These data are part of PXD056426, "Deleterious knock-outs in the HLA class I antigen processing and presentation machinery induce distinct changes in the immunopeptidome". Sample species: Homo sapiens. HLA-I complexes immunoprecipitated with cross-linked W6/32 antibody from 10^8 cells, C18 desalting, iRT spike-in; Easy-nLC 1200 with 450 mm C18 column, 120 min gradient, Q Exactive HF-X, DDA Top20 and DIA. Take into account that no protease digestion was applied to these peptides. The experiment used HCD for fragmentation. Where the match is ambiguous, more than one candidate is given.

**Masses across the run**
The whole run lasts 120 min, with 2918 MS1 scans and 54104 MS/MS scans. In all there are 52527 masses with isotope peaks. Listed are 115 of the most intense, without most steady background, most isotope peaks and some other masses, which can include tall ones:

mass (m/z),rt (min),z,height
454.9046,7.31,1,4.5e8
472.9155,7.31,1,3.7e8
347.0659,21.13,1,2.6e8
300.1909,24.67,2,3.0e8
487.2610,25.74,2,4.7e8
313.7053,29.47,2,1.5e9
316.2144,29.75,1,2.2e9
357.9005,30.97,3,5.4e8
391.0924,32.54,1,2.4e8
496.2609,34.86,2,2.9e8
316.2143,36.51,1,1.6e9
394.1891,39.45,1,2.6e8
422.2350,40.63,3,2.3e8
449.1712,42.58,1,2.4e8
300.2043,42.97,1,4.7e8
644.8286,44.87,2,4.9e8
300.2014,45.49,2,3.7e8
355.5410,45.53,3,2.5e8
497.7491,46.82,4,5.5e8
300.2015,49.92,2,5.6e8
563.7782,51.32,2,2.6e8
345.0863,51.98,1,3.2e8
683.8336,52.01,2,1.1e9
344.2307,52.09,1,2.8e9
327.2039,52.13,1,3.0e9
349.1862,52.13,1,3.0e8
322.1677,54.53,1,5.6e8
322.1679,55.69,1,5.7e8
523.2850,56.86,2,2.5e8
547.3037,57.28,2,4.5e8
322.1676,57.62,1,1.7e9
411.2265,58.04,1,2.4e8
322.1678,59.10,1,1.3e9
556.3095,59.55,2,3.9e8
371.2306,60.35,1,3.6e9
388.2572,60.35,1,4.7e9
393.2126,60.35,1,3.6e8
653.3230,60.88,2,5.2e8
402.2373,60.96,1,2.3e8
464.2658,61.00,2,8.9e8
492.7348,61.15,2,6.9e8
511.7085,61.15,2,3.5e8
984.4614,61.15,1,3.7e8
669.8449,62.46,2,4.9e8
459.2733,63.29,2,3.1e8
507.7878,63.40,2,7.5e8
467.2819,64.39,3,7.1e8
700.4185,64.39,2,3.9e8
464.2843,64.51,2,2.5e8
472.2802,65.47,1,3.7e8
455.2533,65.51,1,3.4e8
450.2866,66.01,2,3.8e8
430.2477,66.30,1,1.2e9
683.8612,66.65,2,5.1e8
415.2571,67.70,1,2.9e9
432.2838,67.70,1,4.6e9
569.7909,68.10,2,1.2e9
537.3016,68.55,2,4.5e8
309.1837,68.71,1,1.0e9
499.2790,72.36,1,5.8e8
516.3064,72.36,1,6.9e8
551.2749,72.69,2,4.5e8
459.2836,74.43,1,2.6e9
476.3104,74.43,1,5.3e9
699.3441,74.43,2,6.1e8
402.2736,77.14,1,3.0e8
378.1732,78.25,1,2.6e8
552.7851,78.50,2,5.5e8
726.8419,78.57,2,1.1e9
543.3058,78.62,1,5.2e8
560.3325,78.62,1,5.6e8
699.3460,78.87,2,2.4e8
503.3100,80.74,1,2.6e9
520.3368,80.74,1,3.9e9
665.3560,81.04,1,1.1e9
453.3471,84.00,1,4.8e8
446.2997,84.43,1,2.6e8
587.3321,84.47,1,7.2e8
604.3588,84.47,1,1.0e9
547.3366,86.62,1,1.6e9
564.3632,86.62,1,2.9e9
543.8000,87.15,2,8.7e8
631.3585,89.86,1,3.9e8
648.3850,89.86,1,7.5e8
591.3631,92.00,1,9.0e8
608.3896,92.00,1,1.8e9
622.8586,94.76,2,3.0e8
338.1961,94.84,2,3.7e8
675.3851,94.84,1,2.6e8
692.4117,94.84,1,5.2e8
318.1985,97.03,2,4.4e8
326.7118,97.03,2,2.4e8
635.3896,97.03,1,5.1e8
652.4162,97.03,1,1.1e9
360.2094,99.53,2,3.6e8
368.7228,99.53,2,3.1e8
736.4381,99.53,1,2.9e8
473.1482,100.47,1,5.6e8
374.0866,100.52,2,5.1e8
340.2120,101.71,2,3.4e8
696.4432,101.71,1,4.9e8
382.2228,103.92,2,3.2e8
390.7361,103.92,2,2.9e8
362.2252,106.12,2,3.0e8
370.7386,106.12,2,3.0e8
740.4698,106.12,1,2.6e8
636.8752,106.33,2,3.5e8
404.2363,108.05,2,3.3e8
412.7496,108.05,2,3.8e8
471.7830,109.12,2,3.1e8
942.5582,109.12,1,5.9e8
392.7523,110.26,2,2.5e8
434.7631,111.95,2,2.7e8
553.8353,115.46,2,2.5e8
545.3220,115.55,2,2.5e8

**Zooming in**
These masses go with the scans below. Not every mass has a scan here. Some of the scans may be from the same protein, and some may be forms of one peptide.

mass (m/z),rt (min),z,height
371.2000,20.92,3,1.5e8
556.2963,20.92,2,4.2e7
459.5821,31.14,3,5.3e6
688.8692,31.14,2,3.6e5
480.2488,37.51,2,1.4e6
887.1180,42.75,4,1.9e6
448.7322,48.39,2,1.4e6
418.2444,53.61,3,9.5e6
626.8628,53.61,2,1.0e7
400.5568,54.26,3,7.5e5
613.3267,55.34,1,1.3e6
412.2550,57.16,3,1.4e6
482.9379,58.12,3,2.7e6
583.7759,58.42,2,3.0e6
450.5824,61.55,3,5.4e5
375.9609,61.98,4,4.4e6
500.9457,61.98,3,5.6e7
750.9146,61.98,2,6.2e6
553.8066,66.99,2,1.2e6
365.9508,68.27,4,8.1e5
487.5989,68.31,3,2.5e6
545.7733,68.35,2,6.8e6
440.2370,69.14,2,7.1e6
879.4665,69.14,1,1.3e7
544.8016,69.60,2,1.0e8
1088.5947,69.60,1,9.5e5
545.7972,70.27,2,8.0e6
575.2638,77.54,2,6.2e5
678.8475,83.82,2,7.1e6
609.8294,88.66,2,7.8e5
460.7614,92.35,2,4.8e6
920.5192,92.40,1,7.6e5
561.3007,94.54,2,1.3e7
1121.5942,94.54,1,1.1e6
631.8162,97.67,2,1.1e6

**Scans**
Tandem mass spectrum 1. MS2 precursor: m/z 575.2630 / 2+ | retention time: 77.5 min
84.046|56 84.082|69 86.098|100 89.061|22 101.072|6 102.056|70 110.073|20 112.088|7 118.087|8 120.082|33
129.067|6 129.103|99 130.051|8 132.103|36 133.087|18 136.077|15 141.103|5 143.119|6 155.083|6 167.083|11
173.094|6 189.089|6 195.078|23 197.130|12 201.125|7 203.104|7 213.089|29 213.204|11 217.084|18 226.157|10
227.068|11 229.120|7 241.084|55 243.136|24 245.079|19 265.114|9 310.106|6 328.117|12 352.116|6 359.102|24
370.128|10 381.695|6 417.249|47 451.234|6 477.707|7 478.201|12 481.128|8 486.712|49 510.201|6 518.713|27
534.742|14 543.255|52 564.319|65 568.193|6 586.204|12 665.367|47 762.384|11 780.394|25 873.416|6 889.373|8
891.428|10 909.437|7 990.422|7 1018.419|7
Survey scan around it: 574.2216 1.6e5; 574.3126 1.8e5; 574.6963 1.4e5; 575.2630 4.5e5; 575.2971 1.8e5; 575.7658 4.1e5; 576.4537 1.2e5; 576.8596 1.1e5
Proposed peptides:
- [-17.0265]-QEEDTFREL: 0.99
From: ATPase family AAA domain-containing protein 2 (ATAD2, Q6PL18)
Assigned peaks:
* 84.046 = a(1)+
* 86.098 = imm L/I
* 101.072 = imm Q
* 102.056 = imm E
* 112.088 = imm R-NH3
* 120.082 = imm F
* 132.103 = y(1)+
* 189.089 = internal DT-CO
* 213.089 = a(2)+
* 217.084 = internal DT
* 227.068 = internal ED-H2O
* 241.084 = b(2)+
* 243.136 = y(2)-H2O+
* 245.079 = internal ED
* 352.116 = b(3)-H2O+
* 370.128 = b(3)+
* 381.695 = y(6)-H2O++
* 417.249 = y(3)+
* 564.319 = y(4)+
* 568.193 = b(5)-H2O+
* 586.204 = b(5)+
* 665.367 = y(5)+
* 762.384 = y(6)-H2O+
* 780.394 = y(6)+
* 889.373 = b(7)+
* 891.428 = y(7)-H2O+
* 909.437 = y(7)+
* 990.422 = a(8)+
* 1018.419 = b(8)+

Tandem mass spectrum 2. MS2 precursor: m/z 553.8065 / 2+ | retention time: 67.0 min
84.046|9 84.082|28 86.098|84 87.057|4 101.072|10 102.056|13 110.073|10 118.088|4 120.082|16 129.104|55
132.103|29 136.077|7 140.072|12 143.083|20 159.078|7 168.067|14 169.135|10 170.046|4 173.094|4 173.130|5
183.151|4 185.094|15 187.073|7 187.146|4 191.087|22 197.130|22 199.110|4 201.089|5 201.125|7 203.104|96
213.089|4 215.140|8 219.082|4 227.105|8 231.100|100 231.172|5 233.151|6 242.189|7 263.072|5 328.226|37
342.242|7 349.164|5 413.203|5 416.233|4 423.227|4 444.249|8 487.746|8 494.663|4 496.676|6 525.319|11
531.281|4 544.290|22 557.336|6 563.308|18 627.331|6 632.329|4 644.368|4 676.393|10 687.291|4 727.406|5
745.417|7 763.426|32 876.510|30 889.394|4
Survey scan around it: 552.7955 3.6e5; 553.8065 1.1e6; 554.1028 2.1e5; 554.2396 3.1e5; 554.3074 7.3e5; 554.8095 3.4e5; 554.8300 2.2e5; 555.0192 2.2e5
Proposed peptides:
- TEISLKDSTL: 0.99
From: PC4 and SFRS1-interacting protein (PSIP1, O75475)
Assigned peaks:
* 84.046 = imm E-H2O
* 84.082 = imm K-NH3
* 86.098 = imm L/I
* 102.056 = imm E
* 132.103 = y(1)+
* 173.130 = internal IS-CO
* 201.125 = internal IS
* 203.104 = a(2)+
* 213.089 = b(2)-H2O+
* 215.140 = y(2)-H2O+
* 231.100 = b(2)+
* 233.151 = y(2)+
* 242.189 = internal LK
* 413.203 = b(4)-H2O+
* 444.249 = internal SLKD
* 563.308 = y(5)+
* 676.393 = y(6)+
* 745.417 = y(7)-H2O+
* 763.426 = y(7)+
* 876.510 = y(8)+

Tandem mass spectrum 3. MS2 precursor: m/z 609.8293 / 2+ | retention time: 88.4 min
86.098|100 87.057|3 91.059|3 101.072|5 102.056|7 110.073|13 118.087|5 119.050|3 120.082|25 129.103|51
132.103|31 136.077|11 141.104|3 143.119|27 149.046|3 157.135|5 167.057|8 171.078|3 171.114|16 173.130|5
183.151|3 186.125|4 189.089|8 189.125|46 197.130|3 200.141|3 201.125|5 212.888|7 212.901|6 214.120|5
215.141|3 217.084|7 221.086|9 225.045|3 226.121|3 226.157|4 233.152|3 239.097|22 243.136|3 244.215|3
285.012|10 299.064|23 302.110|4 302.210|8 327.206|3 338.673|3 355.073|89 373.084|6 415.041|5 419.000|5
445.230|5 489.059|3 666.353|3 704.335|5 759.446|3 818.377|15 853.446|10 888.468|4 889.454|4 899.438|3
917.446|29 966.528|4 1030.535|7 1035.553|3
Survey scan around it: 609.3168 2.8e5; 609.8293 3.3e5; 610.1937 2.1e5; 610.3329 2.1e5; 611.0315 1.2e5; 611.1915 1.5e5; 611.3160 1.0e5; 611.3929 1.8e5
Proposed peptides:
- KEEM[+15.9949]GIGGVLGL: 0.90
From: ATP-citrate synthase (ACLY, P53396)
Assigned peaks:
* 86.098 = imm L/I
* 102.056 = imm E
* 132.103 = y(1)+
* 171.114 = y(2)-H2O+
* 189.125 = y(2)+
* 214.120 = internal GGV
* 302.210 = y(3)+
* 327.206 = internal IGGV
* 704.335 = b(6)+
* 818.377 = b(8)+
* 853.446 = b(9)-CH4SO+
* 889.454 = a(9)+
* 899.438 = b(9)-H2O+
* 917.446 = b(9)+
* 966.528 = b(10)-CH4SO+
* 1030.535 = b(10)+

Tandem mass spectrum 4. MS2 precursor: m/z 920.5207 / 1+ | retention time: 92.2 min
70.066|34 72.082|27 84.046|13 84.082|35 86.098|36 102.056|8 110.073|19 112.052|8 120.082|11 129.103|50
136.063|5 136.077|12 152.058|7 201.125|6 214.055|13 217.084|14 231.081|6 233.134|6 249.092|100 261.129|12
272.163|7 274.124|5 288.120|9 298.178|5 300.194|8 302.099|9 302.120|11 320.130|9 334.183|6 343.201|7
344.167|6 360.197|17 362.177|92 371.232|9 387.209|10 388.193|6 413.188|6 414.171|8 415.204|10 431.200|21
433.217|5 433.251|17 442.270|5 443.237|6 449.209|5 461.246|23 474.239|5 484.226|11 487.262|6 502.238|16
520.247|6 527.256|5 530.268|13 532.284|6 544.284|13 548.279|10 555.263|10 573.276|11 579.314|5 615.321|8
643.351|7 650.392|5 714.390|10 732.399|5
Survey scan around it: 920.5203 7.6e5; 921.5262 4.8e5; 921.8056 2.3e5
Proposed peptides:
- TM[+15.9949]IVSLAAV: 0.99
From: ADP-ribosylation factor-like protein 6-interacting protein 1 (ARL6IP1, Q15041)
Assigned peaks:
* 72.082 = imm V
* 86.098 = imm L/I
* 249.092 = b(2)+
* 272.163 = internal SLA
* 298.178 = b(3)-CH4SO+
* 300.194 = internal IVS
* 334.183 = a(3)+
* 343.201 = internal SLAA
* 360.197 = internal M[+15.9949]IV
* 362.177 = b(3)+
* 371.232 = internal VSLA
* 433.251 = a(4)+
* 442.270 = y(5)-H2O+
* 443.237 = b(4)-H2O+
* 461.246 = b(4)+
* 530.268 = b(5)-H2O+
* 548.279 = b(5)+
* 643.351 = b(6)-H2O+
* 714.390 = b(7)-H2O+
* 732.399 = b(7)+

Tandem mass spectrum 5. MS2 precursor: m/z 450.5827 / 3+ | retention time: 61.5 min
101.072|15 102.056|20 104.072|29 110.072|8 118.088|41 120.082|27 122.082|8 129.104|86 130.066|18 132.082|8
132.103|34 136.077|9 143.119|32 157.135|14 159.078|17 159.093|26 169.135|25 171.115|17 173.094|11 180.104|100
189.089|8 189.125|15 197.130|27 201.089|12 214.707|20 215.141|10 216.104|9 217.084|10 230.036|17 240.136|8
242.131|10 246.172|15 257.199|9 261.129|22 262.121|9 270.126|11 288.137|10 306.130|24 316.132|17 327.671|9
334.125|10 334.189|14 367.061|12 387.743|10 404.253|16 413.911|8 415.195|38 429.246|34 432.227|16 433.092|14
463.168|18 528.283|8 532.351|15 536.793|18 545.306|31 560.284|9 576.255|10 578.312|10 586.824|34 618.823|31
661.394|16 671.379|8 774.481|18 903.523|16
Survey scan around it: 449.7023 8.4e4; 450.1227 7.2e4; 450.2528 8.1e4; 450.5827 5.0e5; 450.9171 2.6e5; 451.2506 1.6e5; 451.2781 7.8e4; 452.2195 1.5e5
Proposed peptides:
- LM[+15.9949]WELEKKSAV: 0.99
From: Eukaryotic translation initiation factor 3 subunit H (EIF3H, O15372)
Assigned peaks:
* 102.056 = imm E
* 118.088 = y(1)+
* 159.093 = imm W
* 171.115 = y(2)-H2O+
* 189.125 = y(2)+
* 197.130 = b(2)-CH4SO+
* 261.129 = b(2)+
* 387.743 = y(7)++
* 404.253 = y(4)+
* 429.246 = precursor-CH4SO+++
* 463.168 = internal M[+15.9949]WE
* 532.351 = y(5)+
* 536.793 = y(9)-NH3++
* 545.306 = y(9)++
* 576.255 = b(4)+
* 586.824 = y(10)-CH4SO++
* 618.823 = y(10)++
* 661.394 = y(6)+
* 774.481 = y(7)+
* 903.523 = y(8)+

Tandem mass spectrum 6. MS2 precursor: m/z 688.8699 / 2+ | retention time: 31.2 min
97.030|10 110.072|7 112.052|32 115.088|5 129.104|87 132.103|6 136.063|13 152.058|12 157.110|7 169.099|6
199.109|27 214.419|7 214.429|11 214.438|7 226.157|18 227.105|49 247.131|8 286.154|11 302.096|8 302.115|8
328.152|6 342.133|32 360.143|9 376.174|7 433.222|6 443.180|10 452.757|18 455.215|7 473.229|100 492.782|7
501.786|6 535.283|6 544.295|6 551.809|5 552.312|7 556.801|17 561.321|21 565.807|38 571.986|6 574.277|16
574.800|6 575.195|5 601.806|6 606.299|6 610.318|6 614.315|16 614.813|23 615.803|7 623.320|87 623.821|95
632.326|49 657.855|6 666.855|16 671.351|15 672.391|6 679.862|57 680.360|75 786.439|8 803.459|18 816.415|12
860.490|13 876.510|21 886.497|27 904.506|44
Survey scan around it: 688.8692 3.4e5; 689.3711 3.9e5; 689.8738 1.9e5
Proposed peptides:
- REFKKNTPEDL: 0.99
From: Homeobox protein cut-like 1 (CUX1, P39880)
Assigned peaks:
* 132.103 = y(1)+
* 199.109 = internal TP
* 227.105 = internal PE
* 247.131 = y(2)+
* 286.154 = b(2)+
* 328.152 = internal TPE
* 342.133 = internal PED
* 376.174 = y(3)+
* 433.222 = b(3)+
* 443.180 = internal TPED
* 452.757 = b(7)++
* 455.215 = y(4)-H2O+
* 473.229 = y(4)+
* 544.295 = b(4)-NH3+
* 556.801 = b(9)-H2O++
* 561.321 = b(4)+
* 565.807 = b(9)++
* 574.277 = y(5)+
* 601.806 = y(10)-H2O++
* 614.315 = b(10)-H2O++
* 614.813 = b(10)-NH3++
* 623.320 = b(10)++
* 623.821 = b(10)++ iso1
* 672.391 = b(5)-NH3+
* 679.862 = precursor-H2O++
* 680.360 = precursor-NH3++
* 786.439 = b(6)-NH3+
* 803.459 = b(6)+
* 816.415 = y(7)+
* 876.510 = a(7)+
* 886.497 = b(7)-H2O+
* 904.506 = b(7)+

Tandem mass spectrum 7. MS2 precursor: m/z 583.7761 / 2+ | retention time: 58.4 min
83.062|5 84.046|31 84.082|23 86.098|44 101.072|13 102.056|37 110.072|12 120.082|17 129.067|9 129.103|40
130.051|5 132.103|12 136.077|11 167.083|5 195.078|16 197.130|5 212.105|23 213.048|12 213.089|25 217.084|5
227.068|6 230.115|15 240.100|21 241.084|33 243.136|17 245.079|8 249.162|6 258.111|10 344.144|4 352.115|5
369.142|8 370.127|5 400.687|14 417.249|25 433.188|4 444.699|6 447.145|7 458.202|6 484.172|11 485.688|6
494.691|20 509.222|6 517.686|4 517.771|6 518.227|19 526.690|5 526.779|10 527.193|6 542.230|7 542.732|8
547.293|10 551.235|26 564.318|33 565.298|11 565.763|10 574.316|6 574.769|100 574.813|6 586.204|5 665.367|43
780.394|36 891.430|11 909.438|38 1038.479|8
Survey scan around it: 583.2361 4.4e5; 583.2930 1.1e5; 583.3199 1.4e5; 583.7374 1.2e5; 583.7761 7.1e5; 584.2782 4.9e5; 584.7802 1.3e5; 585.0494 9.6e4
Relative to scan 1, this peptide measures about 17.03 Da heavier. Shared peaks include that scan's y(1)+, y(3)+, y(4)+, y(5)+, y(6)+ and y(7)+. Moved by the same mass: that scan's b(2)+ to 258.111.
Proposed peptides:
- QEEDTFREL: 0.99
From: ATPase family AAA domain-containing protein 2 (ATAD2, Q6PL18)
Assigned peaks:
* 84.046 = imm E-H2O
* 86.098 = imm L/I
* 101.072 = a(1)+
* 102.056 = imm E
* 120.082 = imm F
* 132.103 = y(1)+
* 217.084 = internal DT
* 227.068 = internal ED-H2O
* 230.115 = a(2)+
* 240.100 = b(2)-H2O+
* 241.084 = b(2)-NH3+
* 243.136 = y(2)-H2O+
* 245.079 = internal ED
* 258.111 = b(2)+
* 369.142 = b(3)-H2O+
* 370.127 = b(3)-NH3+
* 417.249 = y(3)+
* 444.699 = b(7)-H2O++
* 484.172 = b(4)-H2O+
* 509.222 = b(8)-H2O++
* 518.227 = b(8)++
* 547.293 = y(4)-NH3+
* 564.318 = y(4)+
* 574.769 = precursor-H2O++
* 586.204 = b(5)-NH3+
* 665.367 = y(5)+
* 780.394 = y(6)+
* 891.430 = y(7)-H2O+
* 909.438 = y(7)+
* 1038.479 = y(8)+

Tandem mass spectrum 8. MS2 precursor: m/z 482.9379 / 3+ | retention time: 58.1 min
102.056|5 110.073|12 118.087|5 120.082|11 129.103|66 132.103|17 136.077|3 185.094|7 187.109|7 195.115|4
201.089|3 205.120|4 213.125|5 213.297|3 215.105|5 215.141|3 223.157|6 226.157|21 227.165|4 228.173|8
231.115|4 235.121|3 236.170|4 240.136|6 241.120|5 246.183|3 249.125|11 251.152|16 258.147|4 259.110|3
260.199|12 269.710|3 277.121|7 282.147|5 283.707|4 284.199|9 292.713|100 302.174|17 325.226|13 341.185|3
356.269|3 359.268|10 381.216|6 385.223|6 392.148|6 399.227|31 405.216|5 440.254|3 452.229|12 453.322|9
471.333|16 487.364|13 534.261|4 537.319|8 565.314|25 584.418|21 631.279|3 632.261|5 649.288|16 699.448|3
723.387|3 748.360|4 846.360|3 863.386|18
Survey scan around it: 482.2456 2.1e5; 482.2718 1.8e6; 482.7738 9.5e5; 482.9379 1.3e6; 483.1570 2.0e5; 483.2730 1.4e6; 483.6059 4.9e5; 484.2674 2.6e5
Proposed peptides:
- KEFEDVDPKVKL: 0.99
From: Transcription initiation factor TFIID subunit 3 (TAF3, Q5VWG9)
Assigned peaks:
* 102.056 = imm E
* 120.082 = imm F
* 132.103 = y(1)+
* 187.109 = internal DV-CO
* 215.105 = internal DV
* 226.157 = internal PK
* 228.173 = internal KV
* 240.136 = b(2)-H2O+
* 241.120 = b(2)-NH3+
* 249.125 = internal EF-CO
* 258.147 = b(2)+
* 259.110 = internal EF-H2O
* 260.199 = y(2)+
* 277.121 = internal EF
* 284.199 = y(5)-NH3++
* 292.713 = y(5)++
* 325.226 = internal PKV
* 341.185 = internal DPK
* 356.269 = internal KVK
* 359.268 = y(3)+
* 392.148 = internal FED
* 405.216 = b(3)+
* 440.254 = internal VDPK
* 453.322 = internal PKVK
* 487.364 = y(4)+
* 534.261 = b(4)+
* 584.418 = y(5)+
* 631.279 = b(5)-H2O+
* 632.261 = b(5)-NH3+
* 649.288 = b(5)+
* 699.448 = y(6)+
* 748.360 = b(6)+
* 846.360 = b(7)-NH3+
* 863.386 = b(7)+
Probably co-isolated: HLSNIPPSV, charge 2, m/z 482.27; its peaks: y(1)+ 118.087, y(2)+ 205.120, b(2)+ 251.152, y(3)+ 302.174, y(4)+ 399.227, b(4)+ 452.229, b(5)+ 565.314

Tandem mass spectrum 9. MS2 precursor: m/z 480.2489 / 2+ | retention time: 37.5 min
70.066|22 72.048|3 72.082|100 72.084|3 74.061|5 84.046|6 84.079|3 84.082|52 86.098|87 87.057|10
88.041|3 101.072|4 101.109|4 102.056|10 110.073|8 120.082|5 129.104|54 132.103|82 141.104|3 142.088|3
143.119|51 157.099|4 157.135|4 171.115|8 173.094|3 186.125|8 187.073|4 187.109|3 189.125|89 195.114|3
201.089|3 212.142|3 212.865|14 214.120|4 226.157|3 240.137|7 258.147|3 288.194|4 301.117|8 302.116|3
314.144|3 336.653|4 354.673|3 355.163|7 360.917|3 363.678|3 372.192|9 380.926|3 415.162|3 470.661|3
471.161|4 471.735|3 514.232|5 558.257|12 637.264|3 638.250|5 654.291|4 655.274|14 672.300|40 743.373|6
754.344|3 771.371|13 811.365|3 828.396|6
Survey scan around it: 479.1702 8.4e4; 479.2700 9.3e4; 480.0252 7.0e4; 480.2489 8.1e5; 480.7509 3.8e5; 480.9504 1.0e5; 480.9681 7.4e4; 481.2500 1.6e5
Proposed peptides:
- KENGENVGL: 0.99
From: Spindle assembly abnormal protein 6 homolog (SASS6, Q6UVJ0)
Assigned peaks:
* 72.082 = imm V
* 84.046 = imm E-H2O
* 84.082 = imm K-NH3
* 86.098 = imm L/I
* 87.057 = imm N
* 101.109 = a(1)+
* 102.056 = imm E
* 129.104 = internal VG-CO
* 132.103 = y(1)+
* 157.099 = internal VG
* 171.115 = y(2)-H2O+
* 186.125 = internal NV-CO
* 187.073 = internal GE
* 189.125 = y(2)+
* 214.120 = internal NV
* 240.137 = b(2)-H2O+
* 258.147 = b(2)+
* 288.194 = y(3)+
* 301.117 = internal ENG
* 302.116 = internal ENG iso1
* 336.653 = b(6)++
* 355.163 = b(3)-NH3+
* 372.192 = b(3)+
* 415.162 = internal NGEN
* 471.735 = precursor-NH3++
* 558.257 = b(5)+
* 654.291 = b(6)-H2O+
* 655.274 = b(6)-NH3+
* 672.300 = b(6)+
* 743.373 = a(7)+
* 754.344 = b(7)-NH3+
* 771.371 = b(7)+
* 811.365 = b(8)-NH3+
* 828.396 = b(8)+

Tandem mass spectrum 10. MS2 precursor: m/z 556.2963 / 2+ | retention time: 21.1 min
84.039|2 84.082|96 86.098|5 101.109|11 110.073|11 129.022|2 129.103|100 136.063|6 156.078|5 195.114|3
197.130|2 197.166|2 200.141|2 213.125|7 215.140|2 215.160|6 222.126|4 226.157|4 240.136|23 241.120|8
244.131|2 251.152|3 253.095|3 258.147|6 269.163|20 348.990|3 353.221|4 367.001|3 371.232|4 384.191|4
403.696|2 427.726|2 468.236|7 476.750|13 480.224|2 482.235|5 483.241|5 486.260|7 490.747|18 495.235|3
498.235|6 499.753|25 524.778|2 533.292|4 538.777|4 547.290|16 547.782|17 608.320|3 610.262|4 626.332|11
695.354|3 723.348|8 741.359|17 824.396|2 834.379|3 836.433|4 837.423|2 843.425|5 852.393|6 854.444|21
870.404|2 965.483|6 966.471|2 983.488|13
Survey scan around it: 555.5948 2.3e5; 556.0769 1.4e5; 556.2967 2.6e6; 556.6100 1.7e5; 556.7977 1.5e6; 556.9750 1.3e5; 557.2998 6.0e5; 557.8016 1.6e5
Proposed peptides:
- KEIDKNDHL: 0.99
From: Melanoma-associated antigen D2 (MAGED2, Q9UNF1)
Assigned peaks:
* 84.082 = imm K-NH3
* 86.098 = imm L/I
* 101.109 = a(1)+
* 110.073 = imm H
* 240.136 = b(2)-H2O+
* 241.120 = b(2)-NH3+
* 244.131 = internal DK
* 251.152 = y(2)-H2O+
* 253.095 = internal DH
* 258.147 = b(2)+
* 269.163 = y(2)+
* 353.221 = b(3)-H2O+
* 371.232 = b(3)+
* 384.191 = y(3)+
* 427.726 = y(7)++
* 480.224 = y(4)-H2O+
* 482.235 = b(8)-NH3++
* 483.241 = y(8)-H2O++
* 486.260 = b(4)+
* 490.747 = b(8)++
* 495.235 = internal KNDH
* 498.235 = y(4)+
* 547.290 = precursor-H2O++
* 547.782 = precursor-NH3++
* 608.320 = y(5)-H2O+
* 626.332 = y(5)+
* 723.348 = y(6)-H2O+
* 741.359 = y(6)+
* 836.433 = y(7)-H2O+
* 837.423 = y(7)-NH3+
* 843.425 = b(7)+
* 854.444 = y(7)+
* 965.483 = y(8)-H2O+
* 966.471 = y(8)-H2O+ iso1
* 983.488 = y(8)+

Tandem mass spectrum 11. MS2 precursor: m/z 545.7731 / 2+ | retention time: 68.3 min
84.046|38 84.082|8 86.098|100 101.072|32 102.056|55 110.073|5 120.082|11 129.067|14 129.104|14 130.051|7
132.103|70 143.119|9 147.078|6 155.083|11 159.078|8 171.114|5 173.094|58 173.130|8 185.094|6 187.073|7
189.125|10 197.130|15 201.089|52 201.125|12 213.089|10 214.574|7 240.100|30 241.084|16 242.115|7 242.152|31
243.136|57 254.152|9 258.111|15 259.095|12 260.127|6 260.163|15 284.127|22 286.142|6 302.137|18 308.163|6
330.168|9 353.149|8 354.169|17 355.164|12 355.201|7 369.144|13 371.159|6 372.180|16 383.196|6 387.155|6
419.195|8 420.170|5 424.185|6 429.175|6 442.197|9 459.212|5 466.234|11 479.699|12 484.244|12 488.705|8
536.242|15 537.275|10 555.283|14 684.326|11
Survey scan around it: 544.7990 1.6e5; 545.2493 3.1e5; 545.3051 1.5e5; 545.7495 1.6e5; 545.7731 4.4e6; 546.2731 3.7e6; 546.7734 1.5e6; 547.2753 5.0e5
Proposed peptides:
- AETASLEEQL: 0.90
From: ADP-ribosylation factor-like protein 6-interacting protein 1 (ARL6IP1, Q15041)
Assigned peaks:
* 84.046 = imm E-H2O
* 86.098 = imm L/I
* 101.072 = imm Q
* 102.056 = imm E
* 132.103 = y(1)+
* 159.078 = internal AS
* 173.094 = a(2)+
* 173.130 = internal SL-CO
* 201.089 = b(2)+
* 201.125 = internal SL
* 240.100 = internal EQ-H2O
* 241.084 = internal EE-H2O
* 242.115 = internal TAS-H2O
* 242.152 = y(2)-H2O+
* 243.136 = y(2)-NH3+
* 258.111 = internal EQ
* 259.095 = internal EE
* 260.127 = internal TAS
* 260.163 = y(2)+
* 284.127 = b(3)-H2O+
* 302.137 = b(3)+
* 330.168 = internal SLE
* 355.164 = b(4)-H2O+
* 369.144 = internal EEQ-H2O
* 372.180 = y(3)-NH3+
* 387.155 = internal EEQ
* 442.197 = b(5)-H2O+
* 459.212 = internal SLEE
* 555.283 = b(6)-H2O+
* 684.326 = b(7)-H2O+

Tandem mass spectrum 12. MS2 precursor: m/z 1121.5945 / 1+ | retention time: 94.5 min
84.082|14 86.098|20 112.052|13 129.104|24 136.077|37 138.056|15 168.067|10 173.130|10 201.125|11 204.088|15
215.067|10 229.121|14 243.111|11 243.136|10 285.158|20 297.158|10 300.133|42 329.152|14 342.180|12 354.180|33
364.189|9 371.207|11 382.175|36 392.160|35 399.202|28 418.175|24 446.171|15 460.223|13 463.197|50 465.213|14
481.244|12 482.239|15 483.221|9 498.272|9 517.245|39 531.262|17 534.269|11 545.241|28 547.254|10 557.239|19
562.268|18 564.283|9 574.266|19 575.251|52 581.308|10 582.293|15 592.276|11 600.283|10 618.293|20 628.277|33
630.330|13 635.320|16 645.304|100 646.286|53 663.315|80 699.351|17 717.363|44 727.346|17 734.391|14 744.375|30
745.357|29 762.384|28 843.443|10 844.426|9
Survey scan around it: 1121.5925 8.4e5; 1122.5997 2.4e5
Proposed peptides:
- SLYGGNAVVEL: 0.99
From: Renin receptor (ATP6AP2, O75787)
Assigned peaks:
* 86.098 = imm L/I
* 136.077 = imm Y
* 173.130 = a(2)+
* 201.125 = b(2)+
* 243.111 = internal GNA
* 243.136 = y(2)-H2O+
* 285.158 = internal NAV
* 300.133 = internal GGNA
* 342.180 = internal GNAV
* 364.189 = b(3)+
* 392.160 = internal YGGN
* 460.223 = b(5)-H2O+
* 564.283 = a(6)+
* 574.266 = b(6)-H2O+
* 575.251 = b(6)-NH3+
* 592.276 = b(6)+
* 635.320 = a(7)+
* 645.304 = b(7)-H2O+
* 646.286 = b(7)-NH3+
* 663.315 = b(7)+
* 734.391 = a(8)+
* 744.375 = b(8)-H2O+
* 745.357 = b(8)-NH3+
* 762.384 = b(8)+
* 843.443 = b(9)-H2O+
* 844.426 = b(9)-NH3+

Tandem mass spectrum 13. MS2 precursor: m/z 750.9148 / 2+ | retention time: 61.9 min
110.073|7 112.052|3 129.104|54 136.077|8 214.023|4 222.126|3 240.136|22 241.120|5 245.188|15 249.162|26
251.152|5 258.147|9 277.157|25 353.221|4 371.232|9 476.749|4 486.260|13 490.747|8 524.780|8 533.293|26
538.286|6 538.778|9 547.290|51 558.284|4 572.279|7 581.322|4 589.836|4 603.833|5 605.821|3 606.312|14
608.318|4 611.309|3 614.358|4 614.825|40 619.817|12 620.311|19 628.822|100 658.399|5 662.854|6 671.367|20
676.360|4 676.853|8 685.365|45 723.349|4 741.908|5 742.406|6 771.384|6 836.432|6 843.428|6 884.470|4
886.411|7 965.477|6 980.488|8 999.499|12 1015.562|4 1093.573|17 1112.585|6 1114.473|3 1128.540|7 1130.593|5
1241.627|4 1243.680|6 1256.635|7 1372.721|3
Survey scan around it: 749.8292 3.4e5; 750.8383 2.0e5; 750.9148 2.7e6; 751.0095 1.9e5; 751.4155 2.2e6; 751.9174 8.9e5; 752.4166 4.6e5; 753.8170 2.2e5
Compared with scan 10, the neutral mass is about 389.24 Da heavier. Recurring here: scan 10's b(2)+, b(3)+, b(4)+, b(7)+ and b(8)++. Shifted by that mass: that scan's y(2)+ to 658.399 (y(5)+ here), y(5)+ to 1015.562 (y(8)+ here), y(6)+ to 1130.593 (y(9)+ here), y(7)+ to 1243.680 (y(10)+ here), y(8)+ to 1372.721 (y(11)+ here).
Proposed peptides:
- KEIDKNDHLYIL: 0.99
From: Melanoma-associated antigen D2 (MAGED2, Q9UNF1)
Assigned peaks:
* 110.073 = imm H
* 136.077 = imm Y
* 240.136 = b(2)-H2O+
* 241.120 = b(2)-NH3+
* 245.188 = y(2)+
* 249.162 = internal LY-CO
* 251.152 = internal HL
* 258.147 = b(2)+
* 277.157 = internal LY
* 353.221 = b(3)-H2O+
* 371.232 = b(3)+
* 486.260 = b(4)+
* 490.747 = b(8)++
* 538.286 = b(9)-H2O++
* 538.778 = b(9)-NH3++
* 547.290 = b(9)++
* 614.358 = b(5)+
* 619.817 = b(10)-H2O++
* 620.311 = b(10)-NH3++
* 628.822 = b(10)++
* 658.399 = y(5)+
* 676.360 = b(11)-H2O++
* 676.853 = b(11)-NH3++
* 685.365 = b(11)++
* 741.908 = precursor-H2O++
* 742.406 = precursor-NH3++
* 843.428 = b(7)+
* 980.488 = b(8)+
* 1015.562 = y(8)+
* 1093.573 = b(9)+
* 1112.585 = y(9)-H2O+
* 1130.593 = y(9)+
* 1243.680 = y(10)+
* 1256.635 = b(10)+
* 1372.721 = y(11)+

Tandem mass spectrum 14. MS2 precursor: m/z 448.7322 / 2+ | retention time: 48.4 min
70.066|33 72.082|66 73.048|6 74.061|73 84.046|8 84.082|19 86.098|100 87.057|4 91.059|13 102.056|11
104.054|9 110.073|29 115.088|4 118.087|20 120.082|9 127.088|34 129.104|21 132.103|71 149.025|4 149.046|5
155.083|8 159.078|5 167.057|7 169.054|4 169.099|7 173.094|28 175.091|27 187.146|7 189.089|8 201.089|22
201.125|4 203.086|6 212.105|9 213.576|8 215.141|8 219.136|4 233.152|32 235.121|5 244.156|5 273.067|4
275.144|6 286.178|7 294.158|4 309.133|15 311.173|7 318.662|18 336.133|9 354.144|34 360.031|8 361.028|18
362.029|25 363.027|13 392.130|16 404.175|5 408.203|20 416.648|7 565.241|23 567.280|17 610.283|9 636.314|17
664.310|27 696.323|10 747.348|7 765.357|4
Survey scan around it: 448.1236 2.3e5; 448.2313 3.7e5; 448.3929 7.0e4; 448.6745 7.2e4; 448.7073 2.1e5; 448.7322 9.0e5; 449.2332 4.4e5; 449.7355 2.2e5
Proposed peptides:
- SEHPNVTL: 0.80
From: DNA dC->dU-editing enzyme APOBEC-3B (APOBEC3B, Q9UH17), if the peptide is right
Assigned peaks:
* 70.066 = imm P
* 72.082 = imm V
* 74.061 = imm T
* 84.046 = imm E-H2O
* 86.098 = imm L/I
* 87.057 = imm N
* 102.056 = imm E
* 110.073 = imm H
* 132.103 = y(1)+
* 189.089 = a(2)+
* 201.125 = internal VT
* 212.105 = internal PN
* 215.141 = y(2)-H2O+
* 233.152 = y(2)+
* 235.121 = internal HP
* 311.173 = internal PNV
* 336.133 = b(3)-H2O+
* 354.144 = b(3)+
* 565.241 = b(5)+
* 636.314 = a(6)+
* 664.310 = b(6)+
* 747.348 = b(7)-H2O+
* 765.357 = b(7)+

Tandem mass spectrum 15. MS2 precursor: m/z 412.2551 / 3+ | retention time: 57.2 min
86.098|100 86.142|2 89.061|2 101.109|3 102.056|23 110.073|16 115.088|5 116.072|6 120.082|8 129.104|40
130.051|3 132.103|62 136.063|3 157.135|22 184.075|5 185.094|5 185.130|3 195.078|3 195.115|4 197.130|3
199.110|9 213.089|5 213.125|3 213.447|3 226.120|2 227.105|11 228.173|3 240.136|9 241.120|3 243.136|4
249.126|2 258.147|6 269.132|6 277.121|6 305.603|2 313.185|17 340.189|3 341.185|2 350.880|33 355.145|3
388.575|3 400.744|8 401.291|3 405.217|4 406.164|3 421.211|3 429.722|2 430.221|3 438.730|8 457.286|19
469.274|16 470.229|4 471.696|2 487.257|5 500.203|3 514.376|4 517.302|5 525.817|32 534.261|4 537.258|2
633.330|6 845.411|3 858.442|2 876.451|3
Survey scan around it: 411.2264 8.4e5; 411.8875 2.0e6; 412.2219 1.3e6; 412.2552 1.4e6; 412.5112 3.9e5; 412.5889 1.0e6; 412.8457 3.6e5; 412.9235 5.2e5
Proposed peptides: unassigned

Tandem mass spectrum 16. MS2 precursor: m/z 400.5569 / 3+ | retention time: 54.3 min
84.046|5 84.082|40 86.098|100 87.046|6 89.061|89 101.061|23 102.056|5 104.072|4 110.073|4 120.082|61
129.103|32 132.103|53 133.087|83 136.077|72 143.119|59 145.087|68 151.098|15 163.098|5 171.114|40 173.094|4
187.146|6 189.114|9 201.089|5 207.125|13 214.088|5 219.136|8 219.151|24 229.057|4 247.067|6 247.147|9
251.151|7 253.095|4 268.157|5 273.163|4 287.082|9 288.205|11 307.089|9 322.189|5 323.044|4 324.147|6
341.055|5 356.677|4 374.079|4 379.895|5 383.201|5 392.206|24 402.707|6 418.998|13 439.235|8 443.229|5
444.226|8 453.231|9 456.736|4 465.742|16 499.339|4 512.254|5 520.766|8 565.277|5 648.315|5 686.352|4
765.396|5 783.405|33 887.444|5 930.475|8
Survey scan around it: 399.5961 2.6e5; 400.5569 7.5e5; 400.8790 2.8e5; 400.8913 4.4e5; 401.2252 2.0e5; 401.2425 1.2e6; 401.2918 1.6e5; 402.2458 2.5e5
Proposed peptides:
- VAVFPKDHSSL: 0.99
From: Regulation of nuclear pre-mRNA domain-containing protein 2 (RPRD2, Q5VT52)
Assigned peaks:
* 84.082 = imm K-NH3
* 86.098 = imm L/I
* 110.073 = imm H
* 120.082 = imm F
* 132.103 = y(1)+
* 143.119 = a(2)+
* 171.114 = b(2)+
* 219.136 = y(2)+
* 383.201 = y(7)-H2O++
* 392.206 = y(7)++
* 439.235 = b(8)-NH3++
* 443.229 = y(4)+
* 456.736 = y(8)-H2O++
* 465.742 = y(8)++
* 565.277 = internal PKDHS
* 686.352 = y(6)+
* 765.396 = y(7)-H2O+
* 783.405 = y(7)+
* 930.475 = y(8)+

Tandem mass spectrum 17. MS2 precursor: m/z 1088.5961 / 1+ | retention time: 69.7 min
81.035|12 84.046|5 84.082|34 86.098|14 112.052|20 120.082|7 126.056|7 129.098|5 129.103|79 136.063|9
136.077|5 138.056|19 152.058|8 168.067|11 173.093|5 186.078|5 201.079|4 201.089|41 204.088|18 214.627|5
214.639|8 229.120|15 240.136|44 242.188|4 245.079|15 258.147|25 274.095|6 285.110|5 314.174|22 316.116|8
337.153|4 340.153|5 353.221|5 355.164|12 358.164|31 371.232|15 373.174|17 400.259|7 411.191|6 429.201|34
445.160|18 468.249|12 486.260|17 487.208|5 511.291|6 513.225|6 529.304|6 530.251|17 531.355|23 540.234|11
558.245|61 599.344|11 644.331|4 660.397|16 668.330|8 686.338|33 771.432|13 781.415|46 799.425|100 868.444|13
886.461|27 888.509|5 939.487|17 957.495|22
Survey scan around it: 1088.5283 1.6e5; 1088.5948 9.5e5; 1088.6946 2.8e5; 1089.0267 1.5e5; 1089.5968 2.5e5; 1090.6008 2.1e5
Proposed peptides:
- AELDEKISAL: 0.99
From: MAP3K12-binding inhibitory protein 1 (MBIP, Q9NS73)
Assigned peaks:
* 84.046 = imm E-H2O
* 84.082 = imm K-NH3
* 86.098 = imm L/I
* 173.093 = a(2)+
* 201.089 = b(2)+
* 229.120 = internal LD
* 240.136 = internal EK-H2O
* 242.188 = internal KI
* 245.079 = internal DE
* 258.147 = internal EK
* 314.174 = b(3)+
* 340.153 = internal ELD-H2O
* 353.221 = internal EKI-H2O
* 355.164 = internal DEK-H2O
* 358.164 = internal ELD
* 371.232 = internal EKI
* 373.174 = internal DEK
* 400.259 = internal KISA
* 429.201 = b(4)+
* 486.260 = internal LDEK
* 487.208 = internal ELDE
* 530.251 = a(5)+
* 531.355 = y(5)+
* 540.234 = b(5)-H2O+
* 558.245 = b(5)+
* 660.397 = y(6)+
* 668.330 = b(6)-H2O+
* 686.338 = b(6)+
* 771.432 = a(7)+
* 781.415 = b(7)-H2O+
* 799.425 = b(7)+
* 868.444 = b(8)-H2O+
* 886.461 = b(8)+
* 888.509 = y(8)+
* 939.487 = b(9)-H2O+
* 957.495 = b(9)+

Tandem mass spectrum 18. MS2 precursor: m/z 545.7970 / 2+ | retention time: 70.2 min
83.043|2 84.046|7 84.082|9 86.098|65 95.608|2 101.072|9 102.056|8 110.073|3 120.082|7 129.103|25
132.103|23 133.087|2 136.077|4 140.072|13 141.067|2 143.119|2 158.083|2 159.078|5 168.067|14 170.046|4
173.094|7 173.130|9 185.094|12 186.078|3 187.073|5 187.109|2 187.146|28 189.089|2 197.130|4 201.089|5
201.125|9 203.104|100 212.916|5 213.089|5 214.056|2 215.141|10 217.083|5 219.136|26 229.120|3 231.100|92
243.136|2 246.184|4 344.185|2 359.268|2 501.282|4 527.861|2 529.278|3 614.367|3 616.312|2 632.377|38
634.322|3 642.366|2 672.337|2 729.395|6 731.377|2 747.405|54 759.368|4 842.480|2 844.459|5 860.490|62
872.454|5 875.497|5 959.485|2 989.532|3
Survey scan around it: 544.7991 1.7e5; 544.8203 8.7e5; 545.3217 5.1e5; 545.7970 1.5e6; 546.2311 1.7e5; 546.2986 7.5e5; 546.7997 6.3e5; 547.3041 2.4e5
Proposed peptides:
- TEIDGRSISL: 0.99
From: Nucleolin (NCL, P19338)
Assigned peaks:
* 84.046 = imm E-H2O
* 86.098 = imm L/I
* 102.056 = imm E
* 132.103 = y(1)+
* 201.125 = y(2)-H2O+
* 203.104 = a(2)+
* 213.089 = b(2)-H2O+
* 215.141 = internal EI-CO
* 219.136 = y(2)+
* 229.120 = internal ID
* 231.100 = b(2)+
* 243.136 = internal EI
* 344.185 = b(3)+
* 614.367 = y(6)-H2O+
* 632.377 = y(6)+
* 672.337 = b(6)+
* 729.395 = y(7)-H2O+
* 731.377 = a(7)+
* 747.405 = y(7)+
* 759.368 = b(7)+
* 842.480 = y(8)-H2O+
* 844.459 = a(8)+
* 860.490 = y(8)+
* 872.454 = b(8)+
* 959.485 = b(9)+
* 989.532 = y(9)+

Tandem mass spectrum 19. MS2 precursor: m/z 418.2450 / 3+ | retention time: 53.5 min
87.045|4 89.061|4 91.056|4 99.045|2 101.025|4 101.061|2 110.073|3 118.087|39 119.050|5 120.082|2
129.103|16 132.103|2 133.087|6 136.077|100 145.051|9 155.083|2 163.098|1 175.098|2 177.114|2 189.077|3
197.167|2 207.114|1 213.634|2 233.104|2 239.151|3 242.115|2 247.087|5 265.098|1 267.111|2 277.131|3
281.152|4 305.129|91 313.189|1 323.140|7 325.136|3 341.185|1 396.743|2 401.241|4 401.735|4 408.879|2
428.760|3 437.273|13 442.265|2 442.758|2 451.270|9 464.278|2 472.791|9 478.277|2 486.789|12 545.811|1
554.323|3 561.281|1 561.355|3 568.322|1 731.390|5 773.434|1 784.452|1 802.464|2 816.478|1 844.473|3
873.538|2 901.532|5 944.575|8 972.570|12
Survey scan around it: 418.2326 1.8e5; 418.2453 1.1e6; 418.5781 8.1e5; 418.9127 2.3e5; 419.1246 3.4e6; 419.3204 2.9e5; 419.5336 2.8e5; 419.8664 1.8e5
Proposed peptides:
- KLYRPGSVAYV: 0.99
From: ATP-citrate synthase (ACLY, P53396)
Assigned peaks:
* 118.087 = y(1)+
* 136.077 = imm Y
* 155.083 = internal PG
* 242.115 = internal PGS
* 281.152 = y(2)+
* 341.185 = internal PGSV
* 401.735 = b(7)++
* 442.265 = b(8)-H2O++
* 442.758 = b(8)-NH3++
* 478.277 = b(9)-NH3++
* 486.789 = b(9)++
* 561.355 = b(4)+
* 568.322 = b(10)++
* 784.452 = b(7)-H2O+
* 802.464 = b(7)+
* 873.538 = a(8)+
* 901.532 = b(8)+
* 944.575 = a(9)+
* 972.570 = b(9)+

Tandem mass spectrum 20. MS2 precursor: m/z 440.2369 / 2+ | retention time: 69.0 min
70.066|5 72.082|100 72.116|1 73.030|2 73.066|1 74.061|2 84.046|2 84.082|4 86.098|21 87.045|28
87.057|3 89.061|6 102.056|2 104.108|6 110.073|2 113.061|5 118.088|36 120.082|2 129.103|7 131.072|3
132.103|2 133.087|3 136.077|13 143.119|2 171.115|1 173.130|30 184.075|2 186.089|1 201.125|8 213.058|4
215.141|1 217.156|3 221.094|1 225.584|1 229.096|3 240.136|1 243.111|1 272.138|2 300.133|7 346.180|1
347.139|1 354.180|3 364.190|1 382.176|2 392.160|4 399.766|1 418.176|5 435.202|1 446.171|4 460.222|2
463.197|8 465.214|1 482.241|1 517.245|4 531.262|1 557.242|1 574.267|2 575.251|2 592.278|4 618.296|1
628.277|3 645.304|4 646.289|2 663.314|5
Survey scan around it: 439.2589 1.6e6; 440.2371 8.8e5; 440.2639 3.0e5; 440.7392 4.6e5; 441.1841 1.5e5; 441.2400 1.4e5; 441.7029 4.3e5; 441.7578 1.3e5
Against scan 12, this peptide measures about 242.13 Da lighter. The peaks in common include that scan's b(2)+, b(3)+, b(6)+ and b(7)+.
Proposed peptides:
- SLYGGNAVV: 0.99
From: Renin receptor (ATP6AP2, O75787)
Assigned peaks:
* 72.082 = imm V
* 86.098 = imm L/I
* 87.057 = imm N
* 118.088 = y(1)+
* 136.077 = imm Y
* 143.119 = internal AV-CO
* 171.115 = internal AV
* 173.130 = a(2)+
* 186.089 = internal NA
* 201.125 = b(2)+
* 217.156 = y(2)+
* 221.094 = internal YG
* 229.096 = internal GGN
* 243.111 = internal GNA
* 300.133 = internal GGNA
* 346.180 = b(3)-H2O+
* 364.190 = b(3)+
* 392.160 = internal YGGN
* 460.222 = b(5)-H2O+
* 574.267 = b(6)-H2O+
* 575.251 = b(6)-NH3+
* 592.278 = b(6)+
* 645.304 = b(7)-H2O+
* 646.289 = b(7)-NH3+
* 663.314 = b(7)+

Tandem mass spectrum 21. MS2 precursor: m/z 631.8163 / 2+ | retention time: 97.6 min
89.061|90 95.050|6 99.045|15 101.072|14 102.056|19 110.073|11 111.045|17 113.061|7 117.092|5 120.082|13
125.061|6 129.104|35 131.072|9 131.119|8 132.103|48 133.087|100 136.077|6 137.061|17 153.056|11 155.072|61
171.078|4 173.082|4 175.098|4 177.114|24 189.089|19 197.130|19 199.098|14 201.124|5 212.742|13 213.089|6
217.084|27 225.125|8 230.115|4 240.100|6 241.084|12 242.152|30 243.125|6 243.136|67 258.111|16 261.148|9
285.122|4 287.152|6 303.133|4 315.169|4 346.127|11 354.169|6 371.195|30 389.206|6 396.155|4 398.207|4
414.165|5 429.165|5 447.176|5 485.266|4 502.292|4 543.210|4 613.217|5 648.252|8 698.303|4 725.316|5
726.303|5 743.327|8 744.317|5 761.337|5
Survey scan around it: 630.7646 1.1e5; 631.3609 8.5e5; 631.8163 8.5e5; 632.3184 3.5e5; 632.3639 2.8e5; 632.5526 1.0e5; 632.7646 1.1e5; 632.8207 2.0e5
Proposed peptides:
- SEETNSILQEL: 0.99
From: PH domain leucine-rich repeat-containing protein phosphatase 1 (PHLPP1, O60346)
Assigned peaks:
* 101.072 = imm Q
* 102.056 = imm E
* 132.103 = y(1)+
* 189.089 = a(2)+
* 217.084 = b(2)+
* 243.136 = y(2)-H2O+
* 261.148 = y(2)+
* 285.122 = internal TNS-H2O
* 303.133 = internal TNS
* 315.169 = internal NSI
* 346.127 = b(3)+
* 371.195 = y(3)-H2O+
* 389.206 = y(3)+
* 429.165 = b(4)-H2O+
* 447.176 = b(4)+
* 485.266 = y(4)-NH3+
* 502.292 = y(4)+
* 543.210 = b(5)-H2O+
* 648.252 = b(6)+
* 743.327 = b(7)-H2O+
* 744.317 = b(7)-NH3+
* 761.337 = b(7)+

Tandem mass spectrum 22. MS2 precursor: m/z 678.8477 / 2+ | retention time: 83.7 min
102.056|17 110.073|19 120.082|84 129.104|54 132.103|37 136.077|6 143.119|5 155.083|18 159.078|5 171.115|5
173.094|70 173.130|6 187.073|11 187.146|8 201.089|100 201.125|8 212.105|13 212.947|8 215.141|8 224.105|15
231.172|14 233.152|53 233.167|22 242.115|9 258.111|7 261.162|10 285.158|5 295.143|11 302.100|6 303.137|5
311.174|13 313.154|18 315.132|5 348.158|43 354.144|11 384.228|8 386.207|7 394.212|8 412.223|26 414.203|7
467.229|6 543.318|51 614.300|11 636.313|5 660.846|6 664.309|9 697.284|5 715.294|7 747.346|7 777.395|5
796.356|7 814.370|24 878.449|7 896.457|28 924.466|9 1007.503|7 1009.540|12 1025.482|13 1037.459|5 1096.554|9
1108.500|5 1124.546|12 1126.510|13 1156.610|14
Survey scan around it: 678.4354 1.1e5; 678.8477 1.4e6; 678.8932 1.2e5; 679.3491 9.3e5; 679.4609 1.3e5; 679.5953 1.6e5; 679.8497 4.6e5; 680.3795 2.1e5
Proposed peptides:
- AEFLSEHPNVTL: 0.99
From: DNA dC->dU-editing enzyme APOBEC-3B (APOBEC3B, Q9UH17)
Assigned peaks:
* 102.056 = imm E
* 110.073 = imm H
* 120.082 = imm F
* 132.103 = y(1)+
* 173.094 = a(2)+
* 173.130 = internal LS-CO
* 201.089 = b(2)+
* 201.125 = internal LS
* 212.105 = internal PN
* 215.141 = y(2)-H2O+
* 233.152 = y(2)+
* 233.167 = internal FL-CO
* 261.162 = internal FL
* 311.174 = internal PNV
* 348.158 = b(3)+
* 354.144 = internal SEH
* 412.223 = internal PNVT
* 467.229 = internal LSEH
* 543.318 = y(5)+
* 878.449 = y(8)-H2O+
* 896.457 = y(8)+
* 1009.540 = y(9)+
* 1025.482 = b(9)+
* 1096.554 = a(10)+
* 1124.546 = b(10)+
* 1156.610 = y(10)+

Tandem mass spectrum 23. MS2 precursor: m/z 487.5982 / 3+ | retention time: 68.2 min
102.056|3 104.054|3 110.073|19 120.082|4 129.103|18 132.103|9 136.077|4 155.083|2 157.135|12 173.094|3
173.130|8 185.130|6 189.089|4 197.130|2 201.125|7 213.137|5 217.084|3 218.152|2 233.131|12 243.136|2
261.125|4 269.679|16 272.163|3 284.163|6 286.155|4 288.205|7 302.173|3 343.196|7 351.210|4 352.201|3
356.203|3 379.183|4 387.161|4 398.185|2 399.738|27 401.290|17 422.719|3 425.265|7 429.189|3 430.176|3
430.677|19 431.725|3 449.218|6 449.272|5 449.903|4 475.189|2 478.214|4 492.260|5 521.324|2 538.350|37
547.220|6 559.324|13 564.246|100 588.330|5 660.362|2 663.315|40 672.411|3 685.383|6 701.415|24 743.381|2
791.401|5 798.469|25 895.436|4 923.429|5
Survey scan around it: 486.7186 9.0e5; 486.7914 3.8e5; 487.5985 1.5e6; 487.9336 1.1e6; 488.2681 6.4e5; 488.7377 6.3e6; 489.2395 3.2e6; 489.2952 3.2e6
Proposed peptides:
- REYDVPYHIRL: 0.99
From: DNA polymerase epsilon catalytic subunit A (POLE, Q07864)
Assigned peaks:
* 102.056 = imm E
* 110.073 = imm H
* 132.103 = y(1)+
* 136.077 = imm Y
* 197.130 = internal VP
* 233.131 = internal PY-CO
* 261.125 = internal PY
* 269.679 = y(4)++
* 286.155 = b(2)+
* 288.205 = y(2)+
* 351.210 = y(5)++
* 398.185 = internal PYH
* 399.738 = y(6)++
* 401.290 = y(3)+
* 449.218 = b(3)+
* 449.272 = y(7)++
* 521.324 = y(4)-NH3+
* 538.350 = y(4)+
* 547.220 = b(4)-NH3+
* 564.246 = b(4)+
* 663.315 = b(5)+
* 701.415 = y(5)+
* 798.469 = y(6)+
* 895.436 = a(7)+
* 923.429 = b(7)+

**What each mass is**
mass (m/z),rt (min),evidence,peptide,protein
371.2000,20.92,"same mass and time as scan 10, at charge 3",KEIDKNDHL,MAGED2
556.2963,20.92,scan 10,KEIDKNDHL,MAGED2
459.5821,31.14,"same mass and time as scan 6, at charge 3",REFKKNTPEDL,CUX1
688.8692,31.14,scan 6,REFKKNTPEDL,CUX1
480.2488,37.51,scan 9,KENGENVGL,SASS6
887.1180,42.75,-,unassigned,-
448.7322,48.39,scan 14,SEHPNVTL (uncertain),"APOBEC3B, if the peptide is right"
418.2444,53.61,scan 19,KLYRPGSVAYV,ACLY
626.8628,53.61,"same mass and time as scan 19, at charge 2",KLYRPGSVAYV,ACLY
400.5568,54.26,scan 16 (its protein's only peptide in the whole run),VAVFPKDHSSL,RPRD2 (rests on one peptide)
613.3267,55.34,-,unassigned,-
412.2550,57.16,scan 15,unassigned,-
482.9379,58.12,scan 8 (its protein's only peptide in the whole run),KEFEDVDPKVKL,TAF3 (rests on one peptide)
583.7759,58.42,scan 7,QEEDTFREL,ATAD2
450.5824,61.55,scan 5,LM[+15.9949]WELEKKSAV,EIF3H
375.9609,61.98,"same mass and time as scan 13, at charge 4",KEIDKNDHLYIL,MAGED2
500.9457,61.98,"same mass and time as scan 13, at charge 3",KEIDKNDHLYIL,MAGED2
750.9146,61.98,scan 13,KEIDKNDHLYIL,MAGED2
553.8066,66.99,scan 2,TEISLKDSTL,PSIP1
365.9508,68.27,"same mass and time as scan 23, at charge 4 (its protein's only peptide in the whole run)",REYDVPYHIRL,POLE (rests on one peptide)
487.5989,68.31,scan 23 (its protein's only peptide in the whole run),REYDVPYHIRL,POLE (rests on one peptide)
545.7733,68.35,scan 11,AETASLEEQL,ARL6IP1
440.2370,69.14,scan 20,SLYGGNAVV,ATP6AP2
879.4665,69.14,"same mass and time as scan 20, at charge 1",SLYGGNAVV,ATP6AP2
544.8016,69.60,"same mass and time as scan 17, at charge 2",AELDEKISAL,MBIP
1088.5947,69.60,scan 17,AELDEKISAL,MBIP
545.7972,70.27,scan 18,TEIDGRSISL,NCL
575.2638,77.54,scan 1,[-17.0265]-QEEDTFREL,ATAD2
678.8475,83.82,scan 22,AEFLSEHPNVTL,APOBEC3B
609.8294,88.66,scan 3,KEEM[+15.9949]GIGGVLGL,ACLY
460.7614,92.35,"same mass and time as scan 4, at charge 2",TM[+15.9949]IVSLAAV,ARL6IP1
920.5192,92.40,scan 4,TM[+15.9949]IVSLAAV,ARL6IP1
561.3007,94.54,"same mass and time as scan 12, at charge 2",SLYGGNAVVEL,ATP6AP2
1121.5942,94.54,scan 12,SLYGGNAVVEL,ATP6AP2
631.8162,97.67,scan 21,SEETNSILQEL,PHLPP1

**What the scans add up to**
- Scans 3 and 19: 2 peptides of ATP-citrate synthase (ACLY, P53396). These scans cover residues 650-660 and 864-875 of its 1101 residues.
- Scans 4 and 11: 2 peptides of ADP-ribosylation factor-like protein 6-interacting protein 1 (ARL6IP1, Q15041). These scans cover residues 14-23 and 140-148 of its 203 residues.
- Scans 10 and 13: 2 peptides of Melanoma-associated antigen D2 (MAGED2, Q9UNF1). These scans cover residues 337-348 of its 606 residues.
- Scans 12 and 20: 2 peptides of Renin receptor (ATP6AP2, O75787). These scans cover residues 253-263 of its 350 residues.